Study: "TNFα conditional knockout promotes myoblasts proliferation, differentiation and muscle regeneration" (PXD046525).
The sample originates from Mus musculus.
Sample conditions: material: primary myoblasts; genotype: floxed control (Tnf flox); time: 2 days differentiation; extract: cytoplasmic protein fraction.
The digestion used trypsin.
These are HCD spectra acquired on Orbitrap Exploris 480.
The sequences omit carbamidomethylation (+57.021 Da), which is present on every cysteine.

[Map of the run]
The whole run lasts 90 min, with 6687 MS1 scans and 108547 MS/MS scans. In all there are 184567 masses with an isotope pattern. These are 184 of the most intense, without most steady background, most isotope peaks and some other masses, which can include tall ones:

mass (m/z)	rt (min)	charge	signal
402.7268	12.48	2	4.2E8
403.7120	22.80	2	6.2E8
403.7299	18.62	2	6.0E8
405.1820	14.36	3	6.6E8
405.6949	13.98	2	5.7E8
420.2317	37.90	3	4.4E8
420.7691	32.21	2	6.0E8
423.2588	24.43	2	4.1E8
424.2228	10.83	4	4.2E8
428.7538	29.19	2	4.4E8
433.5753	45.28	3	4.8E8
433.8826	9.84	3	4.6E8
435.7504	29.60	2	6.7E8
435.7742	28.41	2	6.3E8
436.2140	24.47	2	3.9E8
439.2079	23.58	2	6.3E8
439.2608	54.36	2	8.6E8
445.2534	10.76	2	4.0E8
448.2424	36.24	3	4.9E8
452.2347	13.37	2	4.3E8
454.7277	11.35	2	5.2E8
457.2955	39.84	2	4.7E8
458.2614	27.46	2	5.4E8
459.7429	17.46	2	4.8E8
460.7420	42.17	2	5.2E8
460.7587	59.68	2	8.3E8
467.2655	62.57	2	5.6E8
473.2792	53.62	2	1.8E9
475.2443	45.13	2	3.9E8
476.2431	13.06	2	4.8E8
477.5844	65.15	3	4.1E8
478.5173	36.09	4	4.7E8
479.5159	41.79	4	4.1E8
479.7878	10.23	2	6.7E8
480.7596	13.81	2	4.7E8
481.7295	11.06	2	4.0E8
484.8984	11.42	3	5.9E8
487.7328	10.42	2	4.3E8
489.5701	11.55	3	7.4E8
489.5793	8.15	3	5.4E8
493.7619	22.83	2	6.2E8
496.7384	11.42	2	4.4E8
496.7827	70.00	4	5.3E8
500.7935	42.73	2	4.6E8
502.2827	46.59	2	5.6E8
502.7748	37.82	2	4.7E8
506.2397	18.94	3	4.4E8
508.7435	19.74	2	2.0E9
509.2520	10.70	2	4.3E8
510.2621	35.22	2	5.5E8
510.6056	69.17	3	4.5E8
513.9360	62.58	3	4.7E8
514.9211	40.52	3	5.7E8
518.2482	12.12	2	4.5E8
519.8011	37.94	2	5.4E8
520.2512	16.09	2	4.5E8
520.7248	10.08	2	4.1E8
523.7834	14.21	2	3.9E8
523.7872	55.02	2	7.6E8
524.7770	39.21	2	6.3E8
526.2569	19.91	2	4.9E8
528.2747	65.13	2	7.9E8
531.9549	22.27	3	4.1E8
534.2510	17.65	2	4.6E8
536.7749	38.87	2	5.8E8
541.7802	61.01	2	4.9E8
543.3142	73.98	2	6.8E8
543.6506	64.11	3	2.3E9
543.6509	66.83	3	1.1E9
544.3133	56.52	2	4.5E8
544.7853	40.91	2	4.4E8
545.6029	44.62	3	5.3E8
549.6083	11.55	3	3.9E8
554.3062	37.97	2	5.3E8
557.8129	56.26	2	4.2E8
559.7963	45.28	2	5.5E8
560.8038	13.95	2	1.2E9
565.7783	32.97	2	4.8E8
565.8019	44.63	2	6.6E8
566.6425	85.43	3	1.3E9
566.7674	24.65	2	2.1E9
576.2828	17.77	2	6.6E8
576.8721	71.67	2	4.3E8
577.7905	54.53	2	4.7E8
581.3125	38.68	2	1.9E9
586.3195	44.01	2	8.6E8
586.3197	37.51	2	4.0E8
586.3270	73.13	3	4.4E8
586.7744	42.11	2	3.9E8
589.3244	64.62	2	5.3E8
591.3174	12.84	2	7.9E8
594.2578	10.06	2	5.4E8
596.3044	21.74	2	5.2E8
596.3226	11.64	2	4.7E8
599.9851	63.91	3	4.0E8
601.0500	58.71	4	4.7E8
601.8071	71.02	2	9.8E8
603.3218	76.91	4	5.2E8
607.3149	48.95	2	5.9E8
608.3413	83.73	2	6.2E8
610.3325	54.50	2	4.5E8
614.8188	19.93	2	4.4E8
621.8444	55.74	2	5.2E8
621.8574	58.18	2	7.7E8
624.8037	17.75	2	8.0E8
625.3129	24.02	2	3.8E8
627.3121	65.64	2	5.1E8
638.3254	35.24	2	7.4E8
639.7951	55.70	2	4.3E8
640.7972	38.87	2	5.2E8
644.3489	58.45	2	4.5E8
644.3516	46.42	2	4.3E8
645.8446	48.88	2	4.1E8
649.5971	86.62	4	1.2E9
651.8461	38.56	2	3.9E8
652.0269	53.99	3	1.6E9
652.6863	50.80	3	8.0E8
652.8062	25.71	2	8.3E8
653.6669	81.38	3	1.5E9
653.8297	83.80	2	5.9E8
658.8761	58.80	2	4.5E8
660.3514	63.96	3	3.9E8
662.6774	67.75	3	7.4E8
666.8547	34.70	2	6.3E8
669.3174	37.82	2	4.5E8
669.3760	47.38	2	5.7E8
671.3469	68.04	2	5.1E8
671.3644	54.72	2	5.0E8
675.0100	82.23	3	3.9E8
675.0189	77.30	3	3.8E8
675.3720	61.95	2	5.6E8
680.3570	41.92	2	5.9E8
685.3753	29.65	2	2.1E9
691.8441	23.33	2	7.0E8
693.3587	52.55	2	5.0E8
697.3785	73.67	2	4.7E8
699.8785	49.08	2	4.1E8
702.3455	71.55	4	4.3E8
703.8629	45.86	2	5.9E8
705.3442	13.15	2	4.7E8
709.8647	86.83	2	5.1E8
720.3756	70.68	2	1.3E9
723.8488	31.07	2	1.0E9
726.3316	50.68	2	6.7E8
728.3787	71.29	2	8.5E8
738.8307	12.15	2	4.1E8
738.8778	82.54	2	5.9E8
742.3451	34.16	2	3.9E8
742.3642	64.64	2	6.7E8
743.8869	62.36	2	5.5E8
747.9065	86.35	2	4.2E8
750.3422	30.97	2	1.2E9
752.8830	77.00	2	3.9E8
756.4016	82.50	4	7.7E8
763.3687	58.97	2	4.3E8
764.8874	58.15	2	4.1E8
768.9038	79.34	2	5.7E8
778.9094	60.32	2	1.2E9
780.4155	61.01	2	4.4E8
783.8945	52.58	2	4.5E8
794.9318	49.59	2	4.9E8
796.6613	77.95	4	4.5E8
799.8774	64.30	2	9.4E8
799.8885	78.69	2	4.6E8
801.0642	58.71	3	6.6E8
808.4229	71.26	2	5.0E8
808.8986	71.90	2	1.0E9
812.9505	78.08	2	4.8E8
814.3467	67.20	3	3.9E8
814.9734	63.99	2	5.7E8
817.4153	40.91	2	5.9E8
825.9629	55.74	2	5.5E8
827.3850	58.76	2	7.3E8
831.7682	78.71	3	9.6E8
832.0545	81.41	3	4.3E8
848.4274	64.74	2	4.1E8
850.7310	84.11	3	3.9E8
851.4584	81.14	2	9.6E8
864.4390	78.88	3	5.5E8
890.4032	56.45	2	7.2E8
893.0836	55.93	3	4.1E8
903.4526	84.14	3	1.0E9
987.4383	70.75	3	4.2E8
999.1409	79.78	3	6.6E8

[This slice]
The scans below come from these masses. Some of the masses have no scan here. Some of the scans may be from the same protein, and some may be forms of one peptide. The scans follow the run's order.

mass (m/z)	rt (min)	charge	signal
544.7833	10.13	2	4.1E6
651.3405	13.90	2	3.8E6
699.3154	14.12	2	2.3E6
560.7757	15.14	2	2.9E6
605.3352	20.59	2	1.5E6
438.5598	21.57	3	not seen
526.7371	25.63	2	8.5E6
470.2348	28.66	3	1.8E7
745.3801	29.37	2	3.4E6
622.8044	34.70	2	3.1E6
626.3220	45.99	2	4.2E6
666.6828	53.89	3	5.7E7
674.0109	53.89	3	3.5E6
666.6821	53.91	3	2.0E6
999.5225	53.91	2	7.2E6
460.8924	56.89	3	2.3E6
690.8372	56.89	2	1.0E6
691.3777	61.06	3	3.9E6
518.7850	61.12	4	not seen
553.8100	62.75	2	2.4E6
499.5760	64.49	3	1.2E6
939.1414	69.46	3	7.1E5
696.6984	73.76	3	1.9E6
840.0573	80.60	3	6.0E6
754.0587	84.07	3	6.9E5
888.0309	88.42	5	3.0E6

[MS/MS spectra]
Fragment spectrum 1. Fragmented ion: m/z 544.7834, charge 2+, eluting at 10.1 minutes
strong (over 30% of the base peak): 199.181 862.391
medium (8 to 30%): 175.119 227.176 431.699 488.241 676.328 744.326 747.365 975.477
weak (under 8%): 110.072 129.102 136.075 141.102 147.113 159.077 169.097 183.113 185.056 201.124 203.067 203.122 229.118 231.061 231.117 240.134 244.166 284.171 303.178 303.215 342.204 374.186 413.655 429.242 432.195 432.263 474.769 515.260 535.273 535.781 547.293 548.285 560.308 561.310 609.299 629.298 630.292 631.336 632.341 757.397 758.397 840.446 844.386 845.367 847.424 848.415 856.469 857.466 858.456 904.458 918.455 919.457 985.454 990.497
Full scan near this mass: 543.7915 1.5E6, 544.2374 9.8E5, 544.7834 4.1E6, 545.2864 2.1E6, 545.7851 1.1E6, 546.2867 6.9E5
Match: LIDAEDEKR [99%]
Peak annotations:
y(1)	175.119
a(2)	199.181
int. ID-CO	201.124
b(2)	227.176
int. ID	229.118
y(2)	303.215
b(3)	342.204
y(6)^2	374.186
y(7)^2	431.699
y(8)^2	488.241
parent-H2O^2	535.781
y(5)	676.328
y(6)	747.365
y(7)-H2O	844.386
y(7)-NH3	845.367
y(7)	862.391
y(8)	975.477

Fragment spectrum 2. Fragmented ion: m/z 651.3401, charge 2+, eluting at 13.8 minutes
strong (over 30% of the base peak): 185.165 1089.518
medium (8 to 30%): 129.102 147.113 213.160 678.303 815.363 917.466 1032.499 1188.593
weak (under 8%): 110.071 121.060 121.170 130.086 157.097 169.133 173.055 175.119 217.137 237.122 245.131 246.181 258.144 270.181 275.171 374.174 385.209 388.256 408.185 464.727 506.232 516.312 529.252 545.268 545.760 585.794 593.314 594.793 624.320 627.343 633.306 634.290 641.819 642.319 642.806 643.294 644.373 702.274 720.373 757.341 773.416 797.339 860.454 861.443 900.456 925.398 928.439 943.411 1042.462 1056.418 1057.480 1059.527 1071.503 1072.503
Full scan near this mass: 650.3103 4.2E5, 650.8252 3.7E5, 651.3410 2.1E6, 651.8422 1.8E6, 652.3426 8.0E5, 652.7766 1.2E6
Match: IVGN[Deamidated]GSEQQLQK [99%]
Peak annotations:
y(1)-H2O	129.102
y(1)-NH3	130.086
y(1)	147.113
int. VG	157.097
int. GN[Deamidated]	173.055
a(2)	185.165
b(2)	213.160
y(2)-NH3	258.144
b(3)	270.181
y(2)	275.171
b(4)	385.209
y(3)	388.256
y(4)	516.312
y(10)^2	545.268
y(11)-H2O^2	585.794
y(11)^2	594.793
y(5)-NH3	627.343
y(5)	644.373
y(6)	773.416
y(7)	860.454
y(8)-NH3	900.456
y(8)	917.466
y(9)	1032.499
y(10)-H2O	1071.503
y(10)-NH3	1072.503
y(10)	1089.518
y(11)	1188.593

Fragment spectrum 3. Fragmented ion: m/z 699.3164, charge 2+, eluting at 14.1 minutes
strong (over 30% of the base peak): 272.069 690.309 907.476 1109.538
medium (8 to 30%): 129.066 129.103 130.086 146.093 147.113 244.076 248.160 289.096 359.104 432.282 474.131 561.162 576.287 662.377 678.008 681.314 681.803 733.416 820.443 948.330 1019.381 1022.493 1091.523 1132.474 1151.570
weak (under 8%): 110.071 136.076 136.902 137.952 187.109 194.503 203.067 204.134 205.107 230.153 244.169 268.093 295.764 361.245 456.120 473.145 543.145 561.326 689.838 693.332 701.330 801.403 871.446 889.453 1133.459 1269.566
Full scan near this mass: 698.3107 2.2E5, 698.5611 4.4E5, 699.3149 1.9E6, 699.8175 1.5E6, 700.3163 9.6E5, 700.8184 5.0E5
Match: QCSDSSATEALTK [99%]
Peak annotations:
y(1)-H2O	129.103
y(1)-NH3	130.086
y(1)	147.113
int. SD	203.067
y(2)-H2O	230.153
y(2)	248.160
b(2)-NH3	272.069
b(2)	289.096
b(3)-NH3	359.104
y(3)	361.245
y(4)	432.282
b(4)-H2O	473.145
b(4)-NH3	474.131
b(5)-NH3	561.162
y(5)	561.326
y(6)	662.377
parent-H2O^2	690.309
y(7)	733.416
y(8)	820.443
y(9)	907.476
b(9)-H2O	948.330
b(10)-H2O	1019.381
y(10)	1022.493
y(11)-H2O	1091.523
y(11)	1109.538
y(12)	1269.566

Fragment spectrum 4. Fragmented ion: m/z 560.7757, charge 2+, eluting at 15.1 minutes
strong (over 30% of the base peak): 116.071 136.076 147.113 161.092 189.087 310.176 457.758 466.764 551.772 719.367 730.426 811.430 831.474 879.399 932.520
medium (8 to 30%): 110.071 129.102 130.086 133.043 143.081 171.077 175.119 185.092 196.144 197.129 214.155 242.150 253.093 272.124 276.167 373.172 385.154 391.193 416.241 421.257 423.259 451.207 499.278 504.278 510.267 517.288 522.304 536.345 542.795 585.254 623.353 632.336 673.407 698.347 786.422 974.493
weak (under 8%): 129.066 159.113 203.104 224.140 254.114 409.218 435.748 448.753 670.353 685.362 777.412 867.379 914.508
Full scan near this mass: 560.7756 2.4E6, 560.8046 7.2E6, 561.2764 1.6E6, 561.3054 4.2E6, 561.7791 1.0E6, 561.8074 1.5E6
Match: QICSQLSER [99%]
Peak annotations:
imm C(cam)	133.043
y(1)	175.119
a(2)	214.155
b(2)-H2O	224.140
b(2)	242.150
b(3)-NH3	385.154
y(3)	391.193
y(4)	504.278
parent-H2O^2	551.772
y(5)	632.336
y(6)	719.367
y(7)	879.399
Probable second peptide in the scan: STTTGHLIYK (2+, m/z 560.80): y(1) 147.113, b(2) 189.087, y(2) 310.176, y(3) 423.259, y(4) 536.345, y(5) 673.407, b(7) 698.347, y(6) 730.426, b(8) 811.430, y(7) 831.474, y(8) 932.520, b(9) 974.493

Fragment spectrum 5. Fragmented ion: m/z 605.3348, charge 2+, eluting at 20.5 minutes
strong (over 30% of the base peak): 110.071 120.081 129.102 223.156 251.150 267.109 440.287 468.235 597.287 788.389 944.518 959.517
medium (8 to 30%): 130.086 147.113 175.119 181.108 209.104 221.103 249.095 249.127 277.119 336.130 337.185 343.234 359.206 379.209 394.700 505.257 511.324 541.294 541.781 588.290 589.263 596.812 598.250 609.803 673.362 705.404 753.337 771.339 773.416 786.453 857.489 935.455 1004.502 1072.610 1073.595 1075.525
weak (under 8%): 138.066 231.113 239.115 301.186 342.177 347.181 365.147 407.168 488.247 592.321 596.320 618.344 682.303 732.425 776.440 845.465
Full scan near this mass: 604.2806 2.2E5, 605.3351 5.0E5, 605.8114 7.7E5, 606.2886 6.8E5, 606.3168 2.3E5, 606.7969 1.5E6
Match: HLNVQIAASEK [99%]
Peak annotations:
imm H	110.071
y(1)-H2O	129.102
y(1)-NH3	130.086
y(1)	147.113
a(2)	223.156
b(2)	251.150
int. NVQ	342.177
b(3)-H2O	347.181
y(5)	505.257
b(5)	592.321
parent-H2O^2	596.320
parent-NH3^2	596.812
y(6)	618.344
b(6)	705.404
b(7)	776.440
y(8)	845.465
y(9)	959.517
y(10)	1072.610
Probable second peptide in the scan: EHSAFQAPPVK (2+, m/z 605.82): b(2) 267.109, y(3) 343.234, y(4) 440.287, y(5) 511.324, b(7) 771.339, y(7) 786.453, y(8) 857.489, y(9) 944.518

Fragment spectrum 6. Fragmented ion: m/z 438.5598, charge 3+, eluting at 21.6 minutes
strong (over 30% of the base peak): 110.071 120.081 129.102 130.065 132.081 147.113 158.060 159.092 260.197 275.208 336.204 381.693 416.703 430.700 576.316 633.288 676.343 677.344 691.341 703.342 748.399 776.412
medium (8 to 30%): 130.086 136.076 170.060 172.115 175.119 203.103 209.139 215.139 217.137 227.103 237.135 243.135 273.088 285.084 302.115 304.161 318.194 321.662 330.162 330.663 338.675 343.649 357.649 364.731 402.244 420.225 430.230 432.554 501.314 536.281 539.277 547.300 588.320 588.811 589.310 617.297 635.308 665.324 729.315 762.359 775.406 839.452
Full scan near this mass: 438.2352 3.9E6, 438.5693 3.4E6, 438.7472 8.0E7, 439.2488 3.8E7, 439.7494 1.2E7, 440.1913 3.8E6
Match: unknown

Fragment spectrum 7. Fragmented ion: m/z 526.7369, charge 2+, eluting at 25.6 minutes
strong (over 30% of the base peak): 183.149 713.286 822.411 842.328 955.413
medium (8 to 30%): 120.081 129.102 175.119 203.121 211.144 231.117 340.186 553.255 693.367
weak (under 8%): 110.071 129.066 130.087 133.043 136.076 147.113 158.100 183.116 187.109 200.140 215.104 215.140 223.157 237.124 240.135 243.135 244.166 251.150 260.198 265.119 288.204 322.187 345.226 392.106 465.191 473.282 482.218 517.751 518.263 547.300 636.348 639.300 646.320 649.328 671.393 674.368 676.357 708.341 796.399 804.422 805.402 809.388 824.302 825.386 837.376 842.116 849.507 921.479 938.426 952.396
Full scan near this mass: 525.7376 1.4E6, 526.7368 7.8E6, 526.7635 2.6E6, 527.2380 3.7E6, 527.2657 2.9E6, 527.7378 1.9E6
Match: PLECACFR [99%]
Peak annotations:
imm F	120.081
imm C(cam)	133.043
y(1)	175.119
a(2)	183.149
b(2)	211.144
int. LE-CO	215.140
int. LE	243.135
y(2)	322.187
b(3)	340.186
int. CAC	392.106
y(3)-NH3	465.191
y(3)	482.218
y(4)	553.255
y(5)	713.286
y(6)	842.328
y(7)	955.413

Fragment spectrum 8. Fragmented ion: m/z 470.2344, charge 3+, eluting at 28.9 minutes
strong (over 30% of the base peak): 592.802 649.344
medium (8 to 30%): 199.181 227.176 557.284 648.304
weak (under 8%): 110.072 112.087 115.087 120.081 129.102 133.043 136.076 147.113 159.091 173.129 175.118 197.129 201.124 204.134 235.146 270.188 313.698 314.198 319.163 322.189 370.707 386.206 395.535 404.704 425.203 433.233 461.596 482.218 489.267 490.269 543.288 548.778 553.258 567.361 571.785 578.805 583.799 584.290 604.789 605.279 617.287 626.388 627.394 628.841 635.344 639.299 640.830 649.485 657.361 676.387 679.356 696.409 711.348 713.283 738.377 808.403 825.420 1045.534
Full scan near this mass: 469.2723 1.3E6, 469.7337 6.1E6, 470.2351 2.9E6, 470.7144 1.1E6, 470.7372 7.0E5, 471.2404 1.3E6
Against scan 7, the neutral mass is about 356.22 Da heavier. The peaks in common include that scan's y(1), y(2), y(3), y(4) and y(5). Shifted by that mass: that scan's b(2) to 567.361 (b(5) here), b(3) to 696.409 (b(6) here).
Match: LSRPLECACFR [90%]
Peak annotations:
imm R-NH3	112.087
imm F	120.081
imm C(cam)	133.043
a(2)	173.129
y(1)	175.118
b(2)	201.124
y(2)	322.189
y(3)	482.218
y(4)	553.258
b(5)	567.361
y(9)^2	604.789
y(10)-H2O^2	639.299
y(10)^2	648.304
b(6)	696.409
y(5)	713.283

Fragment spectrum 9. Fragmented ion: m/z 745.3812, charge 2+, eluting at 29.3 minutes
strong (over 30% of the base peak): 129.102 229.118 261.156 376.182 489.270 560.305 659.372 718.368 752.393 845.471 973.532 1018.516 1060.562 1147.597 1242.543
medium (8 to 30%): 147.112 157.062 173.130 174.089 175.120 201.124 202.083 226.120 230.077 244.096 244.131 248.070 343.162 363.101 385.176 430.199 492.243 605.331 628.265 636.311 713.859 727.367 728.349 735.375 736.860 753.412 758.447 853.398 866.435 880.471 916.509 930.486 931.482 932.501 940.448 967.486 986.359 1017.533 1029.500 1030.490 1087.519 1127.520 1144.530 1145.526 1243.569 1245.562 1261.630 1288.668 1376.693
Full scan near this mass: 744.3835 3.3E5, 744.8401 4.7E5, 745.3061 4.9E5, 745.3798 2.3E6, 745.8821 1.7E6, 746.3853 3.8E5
Match: LDNSSGASVVAIDNK [99%]
Peak annotations:
y(1)-H2O	129.102
y(1)	147.112
int. NS-CO	174.089
a(2)	201.124
int. NS	202.083
b(2)	229.118
int. DN	230.077
y(2)-NH3	244.131
y(2)	261.156
b(3)	343.162
y(3)	376.182
b(4)	430.199
y(4)	489.270
y(5)	560.305
b(7)-NH3	628.265
y(6)	659.372
parent-NH3^2	736.860
y(7)	758.447
y(8)	845.471
y(9)	916.509
y(10)	973.532
y(11)	1060.562
y(12)	1147.597
y(13)	1261.630
Probable second peptide in the scan: SCDCSQFLDTTR (2+, m/z 745.31): y(1) 175.120, b(2) 248.070, y(4) 492.243, y(6) 752.393, y(8) 967.486, y(9) 1127.520, y(10) 1242.543

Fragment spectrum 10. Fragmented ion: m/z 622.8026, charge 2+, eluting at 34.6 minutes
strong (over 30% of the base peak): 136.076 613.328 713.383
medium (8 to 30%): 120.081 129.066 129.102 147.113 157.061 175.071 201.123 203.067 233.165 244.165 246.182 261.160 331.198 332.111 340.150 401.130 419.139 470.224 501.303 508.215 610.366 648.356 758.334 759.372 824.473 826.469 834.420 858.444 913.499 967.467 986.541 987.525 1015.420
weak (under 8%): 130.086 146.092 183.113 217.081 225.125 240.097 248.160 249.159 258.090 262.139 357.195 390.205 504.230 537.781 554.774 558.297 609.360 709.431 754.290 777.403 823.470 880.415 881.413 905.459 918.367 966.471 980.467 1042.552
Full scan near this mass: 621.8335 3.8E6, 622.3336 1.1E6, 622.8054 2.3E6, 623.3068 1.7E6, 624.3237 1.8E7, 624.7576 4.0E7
Match: SDESLPDGLSPK [99%]
Peak annotations:
y(1)-H2O	129.102
y(1)-NH3	130.086
y(1)	147.113
a(2)	175.071
b(2)	203.067
y(2)	244.165
y(3)	331.198
b(3)	332.111
y(7)^2	357.195
b(4)-H2O	401.130
b(4)	419.139
int. PDGLS	470.224
y(5)	501.303
y(7)	713.383
y(8)	826.469
y(9)	913.499

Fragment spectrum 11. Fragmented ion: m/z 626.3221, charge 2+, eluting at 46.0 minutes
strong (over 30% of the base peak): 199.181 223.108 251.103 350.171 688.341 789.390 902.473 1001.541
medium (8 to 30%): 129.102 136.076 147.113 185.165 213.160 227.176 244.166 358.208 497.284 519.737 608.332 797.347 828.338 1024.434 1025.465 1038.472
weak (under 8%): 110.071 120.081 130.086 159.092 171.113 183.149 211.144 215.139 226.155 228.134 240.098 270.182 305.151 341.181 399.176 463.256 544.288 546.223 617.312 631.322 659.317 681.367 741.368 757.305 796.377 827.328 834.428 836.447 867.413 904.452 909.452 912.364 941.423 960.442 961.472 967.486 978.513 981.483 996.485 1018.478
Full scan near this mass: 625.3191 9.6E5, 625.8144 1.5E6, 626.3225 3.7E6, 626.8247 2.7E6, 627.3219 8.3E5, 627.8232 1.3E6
Match: SYVITGSWNPK [99%]
Peak annotations:
y(1)-H2O	129.102
y(1)-NH3	130.086
imm Y	136.076
y(1)	147.113
imm W	159.092
int. VI-CO	185.165
int. VI	213.160
int. IT	215.139
a(2)	223.108
y(2)-H2O	226.155
y(2)	244.166
b(2)	251.103
y(3)-NH3	341.181
b(3)	350.171
y(3)	358.208
b(4)	463.256
y(4)	544.288
parent-H2O^2	617.312
y(5)	631.322
y(6)	688.341
y(7)	789.390
y(8)	902.473
y(9)	1001.541

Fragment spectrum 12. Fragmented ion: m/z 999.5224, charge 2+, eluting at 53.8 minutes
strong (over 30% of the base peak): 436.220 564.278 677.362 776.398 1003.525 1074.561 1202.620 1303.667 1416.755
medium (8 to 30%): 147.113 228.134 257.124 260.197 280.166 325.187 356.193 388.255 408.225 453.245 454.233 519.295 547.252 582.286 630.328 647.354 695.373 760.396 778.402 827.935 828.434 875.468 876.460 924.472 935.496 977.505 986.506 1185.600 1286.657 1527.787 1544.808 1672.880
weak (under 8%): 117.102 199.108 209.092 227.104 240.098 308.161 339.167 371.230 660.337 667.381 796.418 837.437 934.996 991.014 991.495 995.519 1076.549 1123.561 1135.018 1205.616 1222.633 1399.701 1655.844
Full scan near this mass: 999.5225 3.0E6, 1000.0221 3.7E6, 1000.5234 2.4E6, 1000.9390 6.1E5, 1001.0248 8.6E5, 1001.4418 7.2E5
Match: EPVQQLTQAQVEQMQLK [99%]
Peak annotations:
y(1)	147.113
a(2)	199.108
b(2)-H2O	209.092
b(2)	227.104
int. VQ	228.134
int. QQ	257.124
y(2)	260.197
b(3)-H2O	308.161
int. PVQ	325.187
int. VQQ	356.193
y(3)-NH3	371.230
y(3)	388.255
b(4)-H2O	436.220
int. PVQQ	453.245
b(4)	454.233
y(4)	519.295
b(5)-H2O	564.278
b(5)	582.286
y(5)-NH3	630.328
y(5)	647.354
a(6)	667.381
b(6)-H2O	677.362
b(6)	695.373
y(6)	776.398
b(7)-H2O	778.402
b(7)	796.418
y(14)-H2O^2	827.935
y(14)-NH3^2	828.434
y(7)	875.468
b(8)	924.472
y(16)^2	934.996
y(16)^2+i	935.496
b(9)-H2O	977.505
y(8)-NH3	986.506
parent-NH3^2	991.014
b(9)	995.519
y(8)	1003.525
y(9)	1074.561
b(10)	1123.561
y(10)-NH3	1185.600
y(10)	1202.620
b(11)-NH3	1205.616
b(11)	1222.633
y(11)	1303.667
y(12)	1416.755
y(13)-NH3	1527.787
y(13)	1544.808
y(14)-NH3	1655.844
y(14)	1672.880

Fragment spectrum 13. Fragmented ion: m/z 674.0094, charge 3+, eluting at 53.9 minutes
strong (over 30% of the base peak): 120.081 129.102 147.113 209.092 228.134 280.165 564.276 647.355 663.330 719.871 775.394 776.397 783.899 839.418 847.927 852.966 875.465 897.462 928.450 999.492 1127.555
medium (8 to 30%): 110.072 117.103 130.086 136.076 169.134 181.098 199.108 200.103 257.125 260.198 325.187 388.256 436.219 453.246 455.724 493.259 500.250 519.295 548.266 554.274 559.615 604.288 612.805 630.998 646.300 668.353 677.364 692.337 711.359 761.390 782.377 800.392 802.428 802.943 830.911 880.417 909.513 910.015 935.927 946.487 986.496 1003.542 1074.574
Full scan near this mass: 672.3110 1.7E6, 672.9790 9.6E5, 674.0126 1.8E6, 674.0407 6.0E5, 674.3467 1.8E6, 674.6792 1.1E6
Match: none found

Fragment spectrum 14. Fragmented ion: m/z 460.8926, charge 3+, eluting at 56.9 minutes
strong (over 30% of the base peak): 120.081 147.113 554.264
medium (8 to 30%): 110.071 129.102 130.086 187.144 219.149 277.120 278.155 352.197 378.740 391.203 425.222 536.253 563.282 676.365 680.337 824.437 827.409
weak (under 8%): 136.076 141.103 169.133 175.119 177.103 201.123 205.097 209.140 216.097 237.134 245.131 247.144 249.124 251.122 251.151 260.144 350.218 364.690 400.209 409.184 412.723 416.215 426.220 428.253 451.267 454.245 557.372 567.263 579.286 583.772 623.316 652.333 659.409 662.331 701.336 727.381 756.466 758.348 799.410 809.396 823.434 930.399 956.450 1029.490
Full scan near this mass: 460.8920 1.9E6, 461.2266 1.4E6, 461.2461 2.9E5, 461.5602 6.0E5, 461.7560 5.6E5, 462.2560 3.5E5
Match: TLHVGDGFEFMK [99%]
Peak annotations:
imm H	110.071
imm F	120.081
y(1)-H2O	129.102
y(1)-NH3	130.086
y(1)	147.113
int. GF-CO	177.103
a(2)	187.144
int. GF	205.097
int. HV-CO	209.140
int. HV	237.134
int. FE-CO	249.124
int. LH	251.151
y(2)-H2O	260.144
int. FE	277.120
y(2)	278.155
int. LHV	350.218
b(3)	352.197
int. HVGD	409.184
y(3)	425.222
b(4)	451.267
y(4)-H2O	536.253
y(4)	554.264
y(10)^2	583.772
b(6)	623.316
b(7)-H2O	662.331
b(7)	680.337
y(5)	701.336
y(6)	758.348
a(8)	799.410
b(8)-H2O	809.396
b(8)	827.409
y(8)	930.399
b(9)	956.450
y(9)	1029.490

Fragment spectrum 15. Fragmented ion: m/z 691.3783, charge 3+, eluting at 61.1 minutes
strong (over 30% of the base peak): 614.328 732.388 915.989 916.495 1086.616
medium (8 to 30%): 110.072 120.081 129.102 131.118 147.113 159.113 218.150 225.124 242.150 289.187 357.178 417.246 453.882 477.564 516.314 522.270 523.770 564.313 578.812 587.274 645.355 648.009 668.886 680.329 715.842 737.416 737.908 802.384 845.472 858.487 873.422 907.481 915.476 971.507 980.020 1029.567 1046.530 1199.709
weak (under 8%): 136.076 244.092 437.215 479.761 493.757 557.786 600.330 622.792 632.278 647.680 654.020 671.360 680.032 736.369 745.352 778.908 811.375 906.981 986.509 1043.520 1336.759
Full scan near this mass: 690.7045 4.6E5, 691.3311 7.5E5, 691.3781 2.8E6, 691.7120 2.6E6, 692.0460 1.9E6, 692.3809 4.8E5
Match: IQDLEHHLGLALSEVQAAK [99%]
Peak annotations:
imm H	110.072
y(1)-H2O	129.102
y(1)	147.113
y(2)	218.150
b(2)-NH3	225.124
b(2)	242.150
int. QD	244.092
y(3)	289.187
b(3)	357.178
y(4)	417.246
b(7)^2	437.215
b(8)^2	493.757
y(5)	516.314
b(9)^2	522.270
b(10)^2	578.812
b(11)^2	614.328
y(6)	645.355
y(13)^2	668.886
y(7)	732.388
b(6)	736.369
y(14)^2	737.416
b(14)^2	778.908
y(8)	845.472
b(7)	873.422
y(17)-H2O^2	906.981
y(17)-NH3^2	907.481
y(17)^2	915.989
y(17)^2+i	916.495
y(18)-NH3^2	971.507
y(18)^2	980.020
b(8)	986.509
b(9)	1043.520
y(11)	1086.616
y(12)	1199.709
y(13)	1336.759

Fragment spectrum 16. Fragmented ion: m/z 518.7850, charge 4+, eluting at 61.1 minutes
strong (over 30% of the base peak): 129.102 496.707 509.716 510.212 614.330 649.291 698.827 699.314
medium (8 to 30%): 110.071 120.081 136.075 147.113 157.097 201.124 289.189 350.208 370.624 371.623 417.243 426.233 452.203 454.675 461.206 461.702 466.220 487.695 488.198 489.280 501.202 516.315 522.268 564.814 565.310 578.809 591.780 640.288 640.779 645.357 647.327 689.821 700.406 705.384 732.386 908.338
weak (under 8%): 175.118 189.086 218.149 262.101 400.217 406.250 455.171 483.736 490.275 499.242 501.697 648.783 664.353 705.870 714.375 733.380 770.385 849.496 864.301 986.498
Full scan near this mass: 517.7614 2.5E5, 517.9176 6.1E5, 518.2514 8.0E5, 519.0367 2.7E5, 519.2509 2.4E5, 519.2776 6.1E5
Same neutral mass as scan 15, in a different charge state and at about the same time. Recurring here: scan 15's b(11)^2, y(1), y(2), y(3), y(4), y(5), y(6) and y(7).
Match: IQDLEHHLGLALSEVQAAK [99%]
Peak annotations:
imm H	110.071
y(1)-H2O	129.102
y(1)	147.113
y(2)-NH3	201.124
y(2)	218.149
y(3)	289.189
y(4)-NH3	400.217
y(4)	417.243
y(5)	516.315
b(9)^2	522.268
b(10)^2	578.809
b(11)^2	614.330
y(6)	645.357
b(13)-H2O^2	705.384
b(13)-NH3^2	705.870
b(13)^2	714.375
y(7)	732.386
b(14)-NH3^2	770.385
b(8)	986.498

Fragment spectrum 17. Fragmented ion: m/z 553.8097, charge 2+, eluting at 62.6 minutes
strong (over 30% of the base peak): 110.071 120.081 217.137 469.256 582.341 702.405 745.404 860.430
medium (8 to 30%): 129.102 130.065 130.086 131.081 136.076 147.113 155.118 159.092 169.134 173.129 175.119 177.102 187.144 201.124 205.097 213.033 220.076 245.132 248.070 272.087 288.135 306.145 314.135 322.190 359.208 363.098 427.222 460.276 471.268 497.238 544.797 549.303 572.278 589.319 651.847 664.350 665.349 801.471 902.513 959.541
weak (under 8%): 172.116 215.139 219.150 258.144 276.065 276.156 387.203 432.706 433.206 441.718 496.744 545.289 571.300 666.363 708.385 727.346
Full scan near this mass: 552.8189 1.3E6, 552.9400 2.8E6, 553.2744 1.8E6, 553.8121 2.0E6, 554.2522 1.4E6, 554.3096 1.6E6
Match: FGTVLEALEK [99%]
Peak annotations:
imm F	120.081
y(1)-H2O	129.102
y(1)-NH3	130.086
y(1)	147.113
a(2)	177.102
b(2)	205.097
y(2)-H2O	258.144
y(2)	276.156
b(3)-H2O	288.135
b(3)	306.145
b(4)-H2O	387.203
y(4)	460.276
y(9)-H2O^2	471.268
y(5)	589.319
y(6)	702.405
y(7)	801.471
y(8)	902.513
y(9)	959.541
Probable second peptide in the scan: SCDYLFFR (2+, m/z 554.25): y(1) 175.119, b(2) 248.070, y(2) 322.190, b(3) 363.098, y(3) 469.256, y(4) 582.341, y(5) 745.404, y(6) 860.430

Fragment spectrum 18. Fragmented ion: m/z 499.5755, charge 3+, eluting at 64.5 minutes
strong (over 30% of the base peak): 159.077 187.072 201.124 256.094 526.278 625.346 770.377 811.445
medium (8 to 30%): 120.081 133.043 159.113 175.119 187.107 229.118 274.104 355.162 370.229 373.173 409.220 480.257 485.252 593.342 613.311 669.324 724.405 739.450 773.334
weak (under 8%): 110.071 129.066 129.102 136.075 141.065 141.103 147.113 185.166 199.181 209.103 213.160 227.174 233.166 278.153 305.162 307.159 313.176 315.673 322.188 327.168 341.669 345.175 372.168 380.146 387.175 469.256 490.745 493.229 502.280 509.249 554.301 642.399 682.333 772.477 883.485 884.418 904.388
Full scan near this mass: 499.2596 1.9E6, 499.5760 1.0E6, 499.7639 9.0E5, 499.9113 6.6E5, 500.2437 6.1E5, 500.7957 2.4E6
Match: HAYLQCMLASFR [99%]
Peak annotations:
imm H	110.071
imm F	120.081
imm C(cam)	133.043
imm Y	136.075
y(1)	175.119
b(2)	209.103
y(2)-NH3	305.162
b(5)^2	307.159
y(2)	322.188
b(3)	372.168
b(6)^2	387.175
y(3)	409.220
y(4)	480.257
b(4)	485.252
y(5)	593.342
b(5)	613.311
b(6)	773.334
y(7)	884.418
b(7)	904.388
Probable second peptide in the scan: DASVVGFFR (2+, m/z 499.26): b(2) 187.072, b(3) 274.104, b(4) 373.173, y(3) 469.256, y(4) 526.278, y(5) 625.346, y(7) 811.445

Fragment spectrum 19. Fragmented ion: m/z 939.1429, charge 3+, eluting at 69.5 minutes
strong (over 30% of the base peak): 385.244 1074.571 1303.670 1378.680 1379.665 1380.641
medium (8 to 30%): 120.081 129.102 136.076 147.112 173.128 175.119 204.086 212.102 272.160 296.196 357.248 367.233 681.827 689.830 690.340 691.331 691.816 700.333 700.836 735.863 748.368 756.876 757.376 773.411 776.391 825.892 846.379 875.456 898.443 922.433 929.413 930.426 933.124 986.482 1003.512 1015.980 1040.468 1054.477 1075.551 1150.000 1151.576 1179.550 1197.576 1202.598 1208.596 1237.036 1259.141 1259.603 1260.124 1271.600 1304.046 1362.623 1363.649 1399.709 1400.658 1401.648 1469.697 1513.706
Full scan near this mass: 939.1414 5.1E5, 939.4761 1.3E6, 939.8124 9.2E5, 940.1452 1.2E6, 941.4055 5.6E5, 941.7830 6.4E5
Compared with scan 12, this peptide measures about 817.38 Da heavier. The peaks in common include that scan's y(1), y(6), y(7), y(8), y(9), y(10) and y(11). Moved by the same mass: that scan's b(4) to 1271.600 (b(11) here).
Match: NPSTN[Deamidated]FREPVQQLTQAQVEQMQLK [60%] / NPSTNFREPVQ[Deamidated]QLTQAQVEQMQLK [30%]
Too few site-determining ions to place the modification firmly.
Peak annotations, assuming the first:
imm F	120.081
y(1)-H2O	129.102
y(1)	147.112
b(2)	212.102
b(12)-H2O^2	691.331
b(12)-NH3^2	691.816
b(12)^2	700.333
b(13)-NH3^2	748.368
b(13)^2	756.876
b(13)^2+i	757.376
y(6)	776.391
y(7)	875.456
b(16)-NH3^2	898.443
b(8)-H2O	929.413
parent-H2O^3	933.124
y(8)-NH3	986.482
y(8)	1003.512
y(9)	1074.571
y(10)	1202.598
y(20)^2	1208.596
y(21)^2	1259.141
b(11)	1271.600
y(11)	1303.670
y(12)-NH3	1399.709

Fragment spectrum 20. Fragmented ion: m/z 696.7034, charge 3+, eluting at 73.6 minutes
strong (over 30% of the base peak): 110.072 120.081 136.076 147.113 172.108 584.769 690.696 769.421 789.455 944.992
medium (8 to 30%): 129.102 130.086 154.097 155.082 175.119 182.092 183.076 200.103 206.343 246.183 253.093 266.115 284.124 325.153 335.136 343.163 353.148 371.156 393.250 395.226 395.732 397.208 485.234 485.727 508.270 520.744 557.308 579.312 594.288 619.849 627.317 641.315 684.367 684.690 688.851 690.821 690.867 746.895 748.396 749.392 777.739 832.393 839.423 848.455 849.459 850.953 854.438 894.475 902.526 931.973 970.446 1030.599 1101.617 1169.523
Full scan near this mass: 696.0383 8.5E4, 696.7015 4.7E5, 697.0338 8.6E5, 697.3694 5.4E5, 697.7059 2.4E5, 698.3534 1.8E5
Match: QATSYGIEHAQLPLADFVK [90%]
Peak annotations:
imm H	110.072
imm F	120.081
y(1)-H2O	129.102
y(1)-NH3	130.086
imm Y	136.076
y(1)	147.113
a(2)	172.108
b(2)-H2O	182.092
b(2)-NH3	183.076
b(2)	200.103
y(2)	246.183
b(3)-NH3	284.124
b(4)-NH3	371.156
y(3)	393.250
y(7)^2	395.226
int. PLAD	397.208
b(9)-H2O^2	485.234
y(4)	508.270
b(10)-H2O^2	520.744
y(5)	579.312
b(11)-H2O^2	584.769
y(11)^2	619.849
b(12)-H2O^2	641.315
y(12)^2	684.367
parent-H2O^3	690.696
y(14)^2	769.421
y(7)	789.455
b(8)-H2O	832.393
b(16)-H2O^2	839.423
y(15)^2	850.953
y(16)^2	894.475
y(8)	902.526
y(17)^2	944.992
y(9)	1030.599
y(10)	1101.617
b(11)-NH3	1169.523

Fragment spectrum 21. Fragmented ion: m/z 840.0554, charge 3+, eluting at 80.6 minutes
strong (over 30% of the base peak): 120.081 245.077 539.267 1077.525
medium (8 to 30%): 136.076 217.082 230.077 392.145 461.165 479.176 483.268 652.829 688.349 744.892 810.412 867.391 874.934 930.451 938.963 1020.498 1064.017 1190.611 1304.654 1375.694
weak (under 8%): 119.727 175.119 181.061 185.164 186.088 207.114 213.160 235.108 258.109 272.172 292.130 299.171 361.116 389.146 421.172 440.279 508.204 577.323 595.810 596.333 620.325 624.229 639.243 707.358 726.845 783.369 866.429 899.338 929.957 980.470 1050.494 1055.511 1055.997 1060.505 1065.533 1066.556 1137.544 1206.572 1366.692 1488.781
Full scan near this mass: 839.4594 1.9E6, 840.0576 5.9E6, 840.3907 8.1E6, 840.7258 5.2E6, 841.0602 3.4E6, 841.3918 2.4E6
Match: DEFSYQEMIANLPLCSHPNPR [99%]
Peak annotations:
imm F	120.081
imm Y	136.076
y(1)	175.119
int. AN	186.088
int. FS-CO	207.114
a(2)	217.082
int. FS	235.108
b(2)	245.077
int. QE	258.109
y(2)	272.172
int. YQ	292.130
int. IAN	299.171
int. QEM	389.146
b(3)	392.145
int. YQE	421.172
b(4)-H2O	461.165
b(4)	479.176
y(4)	483.268
int. SYQE	508.204
y(9)^2	539.267
y(10)^2	595.810
y(5)	620.325
b(5)-H2O	624.229
y(11)^2	652.829
y(12)^2	688.349
y(6)	707.358
y(13)^2	744.892
y(14)^2	810.412
y(7)	867.391
y(15)^2	874.934
b(7)	899.338
y(16)-H2O^2	929.957
y(16)-NH3^2	930.451
y(16)^2	938.963
y(8)	980.470
y(17)^2	1020.498
y(9)-NH3	1060.505
y(18)^2	1064.017
y(9)	1077.525
y(19)^2	1137.544
y(10)	1190.611
y(11)	1304.654
y(12)	1375.694
y(13)	1488.781

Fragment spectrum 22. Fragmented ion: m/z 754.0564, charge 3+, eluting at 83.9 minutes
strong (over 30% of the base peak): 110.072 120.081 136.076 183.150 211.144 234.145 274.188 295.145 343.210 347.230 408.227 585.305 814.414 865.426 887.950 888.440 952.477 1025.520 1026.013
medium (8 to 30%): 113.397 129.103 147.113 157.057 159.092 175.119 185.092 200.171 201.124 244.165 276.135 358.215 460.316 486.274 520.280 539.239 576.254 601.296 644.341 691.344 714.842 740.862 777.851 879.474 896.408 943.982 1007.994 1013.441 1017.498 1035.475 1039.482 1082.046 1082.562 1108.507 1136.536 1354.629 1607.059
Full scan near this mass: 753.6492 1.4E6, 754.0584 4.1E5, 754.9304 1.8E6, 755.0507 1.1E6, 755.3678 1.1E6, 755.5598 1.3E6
Match: PLFQFFVPDALNDRNPDVR [99%]
Peak annotations:
imm F	120.081
y(1)	175.119
a(2)	183.150
b(2)	211.144
y(2)	274.188
b(3)	358.215
b(4)	486.274
y(10)^2	585.305
y(12)^2	691.344
y(14)^2	814.414
b(7)	879.474
b(15)^2	887.950
y(17)^2	1025.520
y(17)^2+i	1026.013
y(18)^2	1082.046

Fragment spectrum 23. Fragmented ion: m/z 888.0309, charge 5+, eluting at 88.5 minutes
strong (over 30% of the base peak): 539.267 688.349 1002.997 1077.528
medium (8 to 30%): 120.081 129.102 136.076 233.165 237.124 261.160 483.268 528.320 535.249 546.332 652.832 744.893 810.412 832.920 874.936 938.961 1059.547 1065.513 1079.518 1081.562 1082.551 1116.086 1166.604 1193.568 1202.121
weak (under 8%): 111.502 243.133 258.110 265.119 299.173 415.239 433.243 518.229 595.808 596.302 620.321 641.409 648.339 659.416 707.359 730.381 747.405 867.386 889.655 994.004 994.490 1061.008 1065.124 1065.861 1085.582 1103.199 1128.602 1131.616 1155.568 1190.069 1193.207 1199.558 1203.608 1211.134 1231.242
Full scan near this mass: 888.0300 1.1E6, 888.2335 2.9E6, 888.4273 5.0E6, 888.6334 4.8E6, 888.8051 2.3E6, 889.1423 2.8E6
Against scan 21, the neutral mass is about 1917.97 Da heavier. The peaks in common include scan 21's y(9)^2, y(10)^2, y(11)^2, y(12)^2, y(13)^2, y(14)^2, y(15)^2 and y(16)^2.
Match: TYGNVLVLDGVIQCTERDEFSYQEMIANLPLCSHPNPR [90%]
Peak annotations:
imm F	120.081
imm Y	136.076
a(2)	237.124
int. QE	258.110
b(2)	265.119
int. IAN	299.173
y(4)	483.268
b(5)-NH3	518.229
b(5)	535.249
y(9)^2	539.267
y(10)^2	595.808
y(5)	620.321
b(6)	648.339
y(11)^2	652.832
y(12)^2	688.349
y(6)	707.359
b(7)-NH3	730.381
y(13)^2	744.893
b(7)	747.405
y(14)^2	810.412
y(7)	867.386
y(15)^2	874.936
y(16)^2	938.961
y(9)	1077.528
b(11)	1131.616
b(20)^2	1155.568
b(21)-H2O^2	1190.069
Probable second peptide in the scan: LFATLLPQDPTFHTPLDLYAYAR (3+, m/z 888.47): b(2) 261.160, b(4) 433.243, b(5) 546.332, b(6) 659.416, y(9) 1081.562

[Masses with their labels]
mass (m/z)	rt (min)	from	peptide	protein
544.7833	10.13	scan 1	LIDAEDEKR	Rabgap1
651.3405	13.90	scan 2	IVGN[Deamidated]GSEQQLQK	Rabgap1
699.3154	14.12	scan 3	QCSDSSATEALTK	Gcn1
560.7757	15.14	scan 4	QICSQLSER	Rabgap1
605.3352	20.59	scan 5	HLNVQIAASEK	Cacnb1
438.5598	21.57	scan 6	not assigned	-
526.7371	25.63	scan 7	PLECACFR	Rraga
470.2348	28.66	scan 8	LSRPLECACFR	Rraga
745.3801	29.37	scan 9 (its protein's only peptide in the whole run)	LDNSSGASVVAIDNK	Tsc22d1 (or a close relative) (rests on one peptide)
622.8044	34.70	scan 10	SDESLPDGLSPK	Rnf214
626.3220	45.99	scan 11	SYVITGSWNPK	Rabgap1
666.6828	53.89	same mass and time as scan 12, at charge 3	EPVQQLTQAQVEQMQLK	Srm
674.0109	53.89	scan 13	not assigned	-
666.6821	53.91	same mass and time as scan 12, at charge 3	EPVQQLTQAQVEQMQLK	Srm
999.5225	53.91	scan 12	EPVQQLTQAQVEQMQLK	Srm
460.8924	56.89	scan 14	TLHVGDGFEFMK	Srm
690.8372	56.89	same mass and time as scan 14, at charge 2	TLHVGDGFEFMK	Srm
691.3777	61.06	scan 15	IQDLEHHLGLALSEVQAAK	Rabgap1
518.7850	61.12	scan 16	IQDLEHHLGLALSEVQAAK	Rabgap1
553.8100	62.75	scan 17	FGTVLEALEK	Cc2d1b
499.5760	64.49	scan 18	HAYLQCMLASFR	Gcn1
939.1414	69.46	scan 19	NPSTN[Deamidated]FREPVQQLTQAQVEQMQLK (site uncertain)	Srm
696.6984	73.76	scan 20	QATSYGIEHAQLPLADFVK	Trmt10a
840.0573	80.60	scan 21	DEFSYQEMIANLPLCSHPNPR	Srm
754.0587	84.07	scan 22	PLFQFFVPDALNDRNPDVR	Gcn1
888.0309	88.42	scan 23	TYGNVLVLDGVIQCTERDEFSYQEMIANLPLCSHPNPR	Srm

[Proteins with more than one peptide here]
- Scans 1, 2, 4, 11, 15 and 16: 5 peptides of Rab GTPase-activating protein 1 (Rabgap1, A2AWA9). These scans cover residues 51-62, 373-383, 890-898, 934-942 and 1023-1041 of its 1064 residues.
- Scans 3, 18 and 22: 3 peptides of Stalled ribosome sensor GCN1 (Gcn1, E9PVA8). These scans cover residues 328-340, 444-455 and 1255-1273 of its 2671 residues.
- Scans 7 and 8: 2 peptides of Ras-related GTP-binding protein A (Rraga, Q80X95). These scans cover residues 151-161 of its 313 residues.
- Scans 12, 14, 19, 21 and 23: 5 peptides of Spermidine synthase (Srm, Q64674). These scans cover residues 58-95, 150-161 and 254-277 of its 302 residues.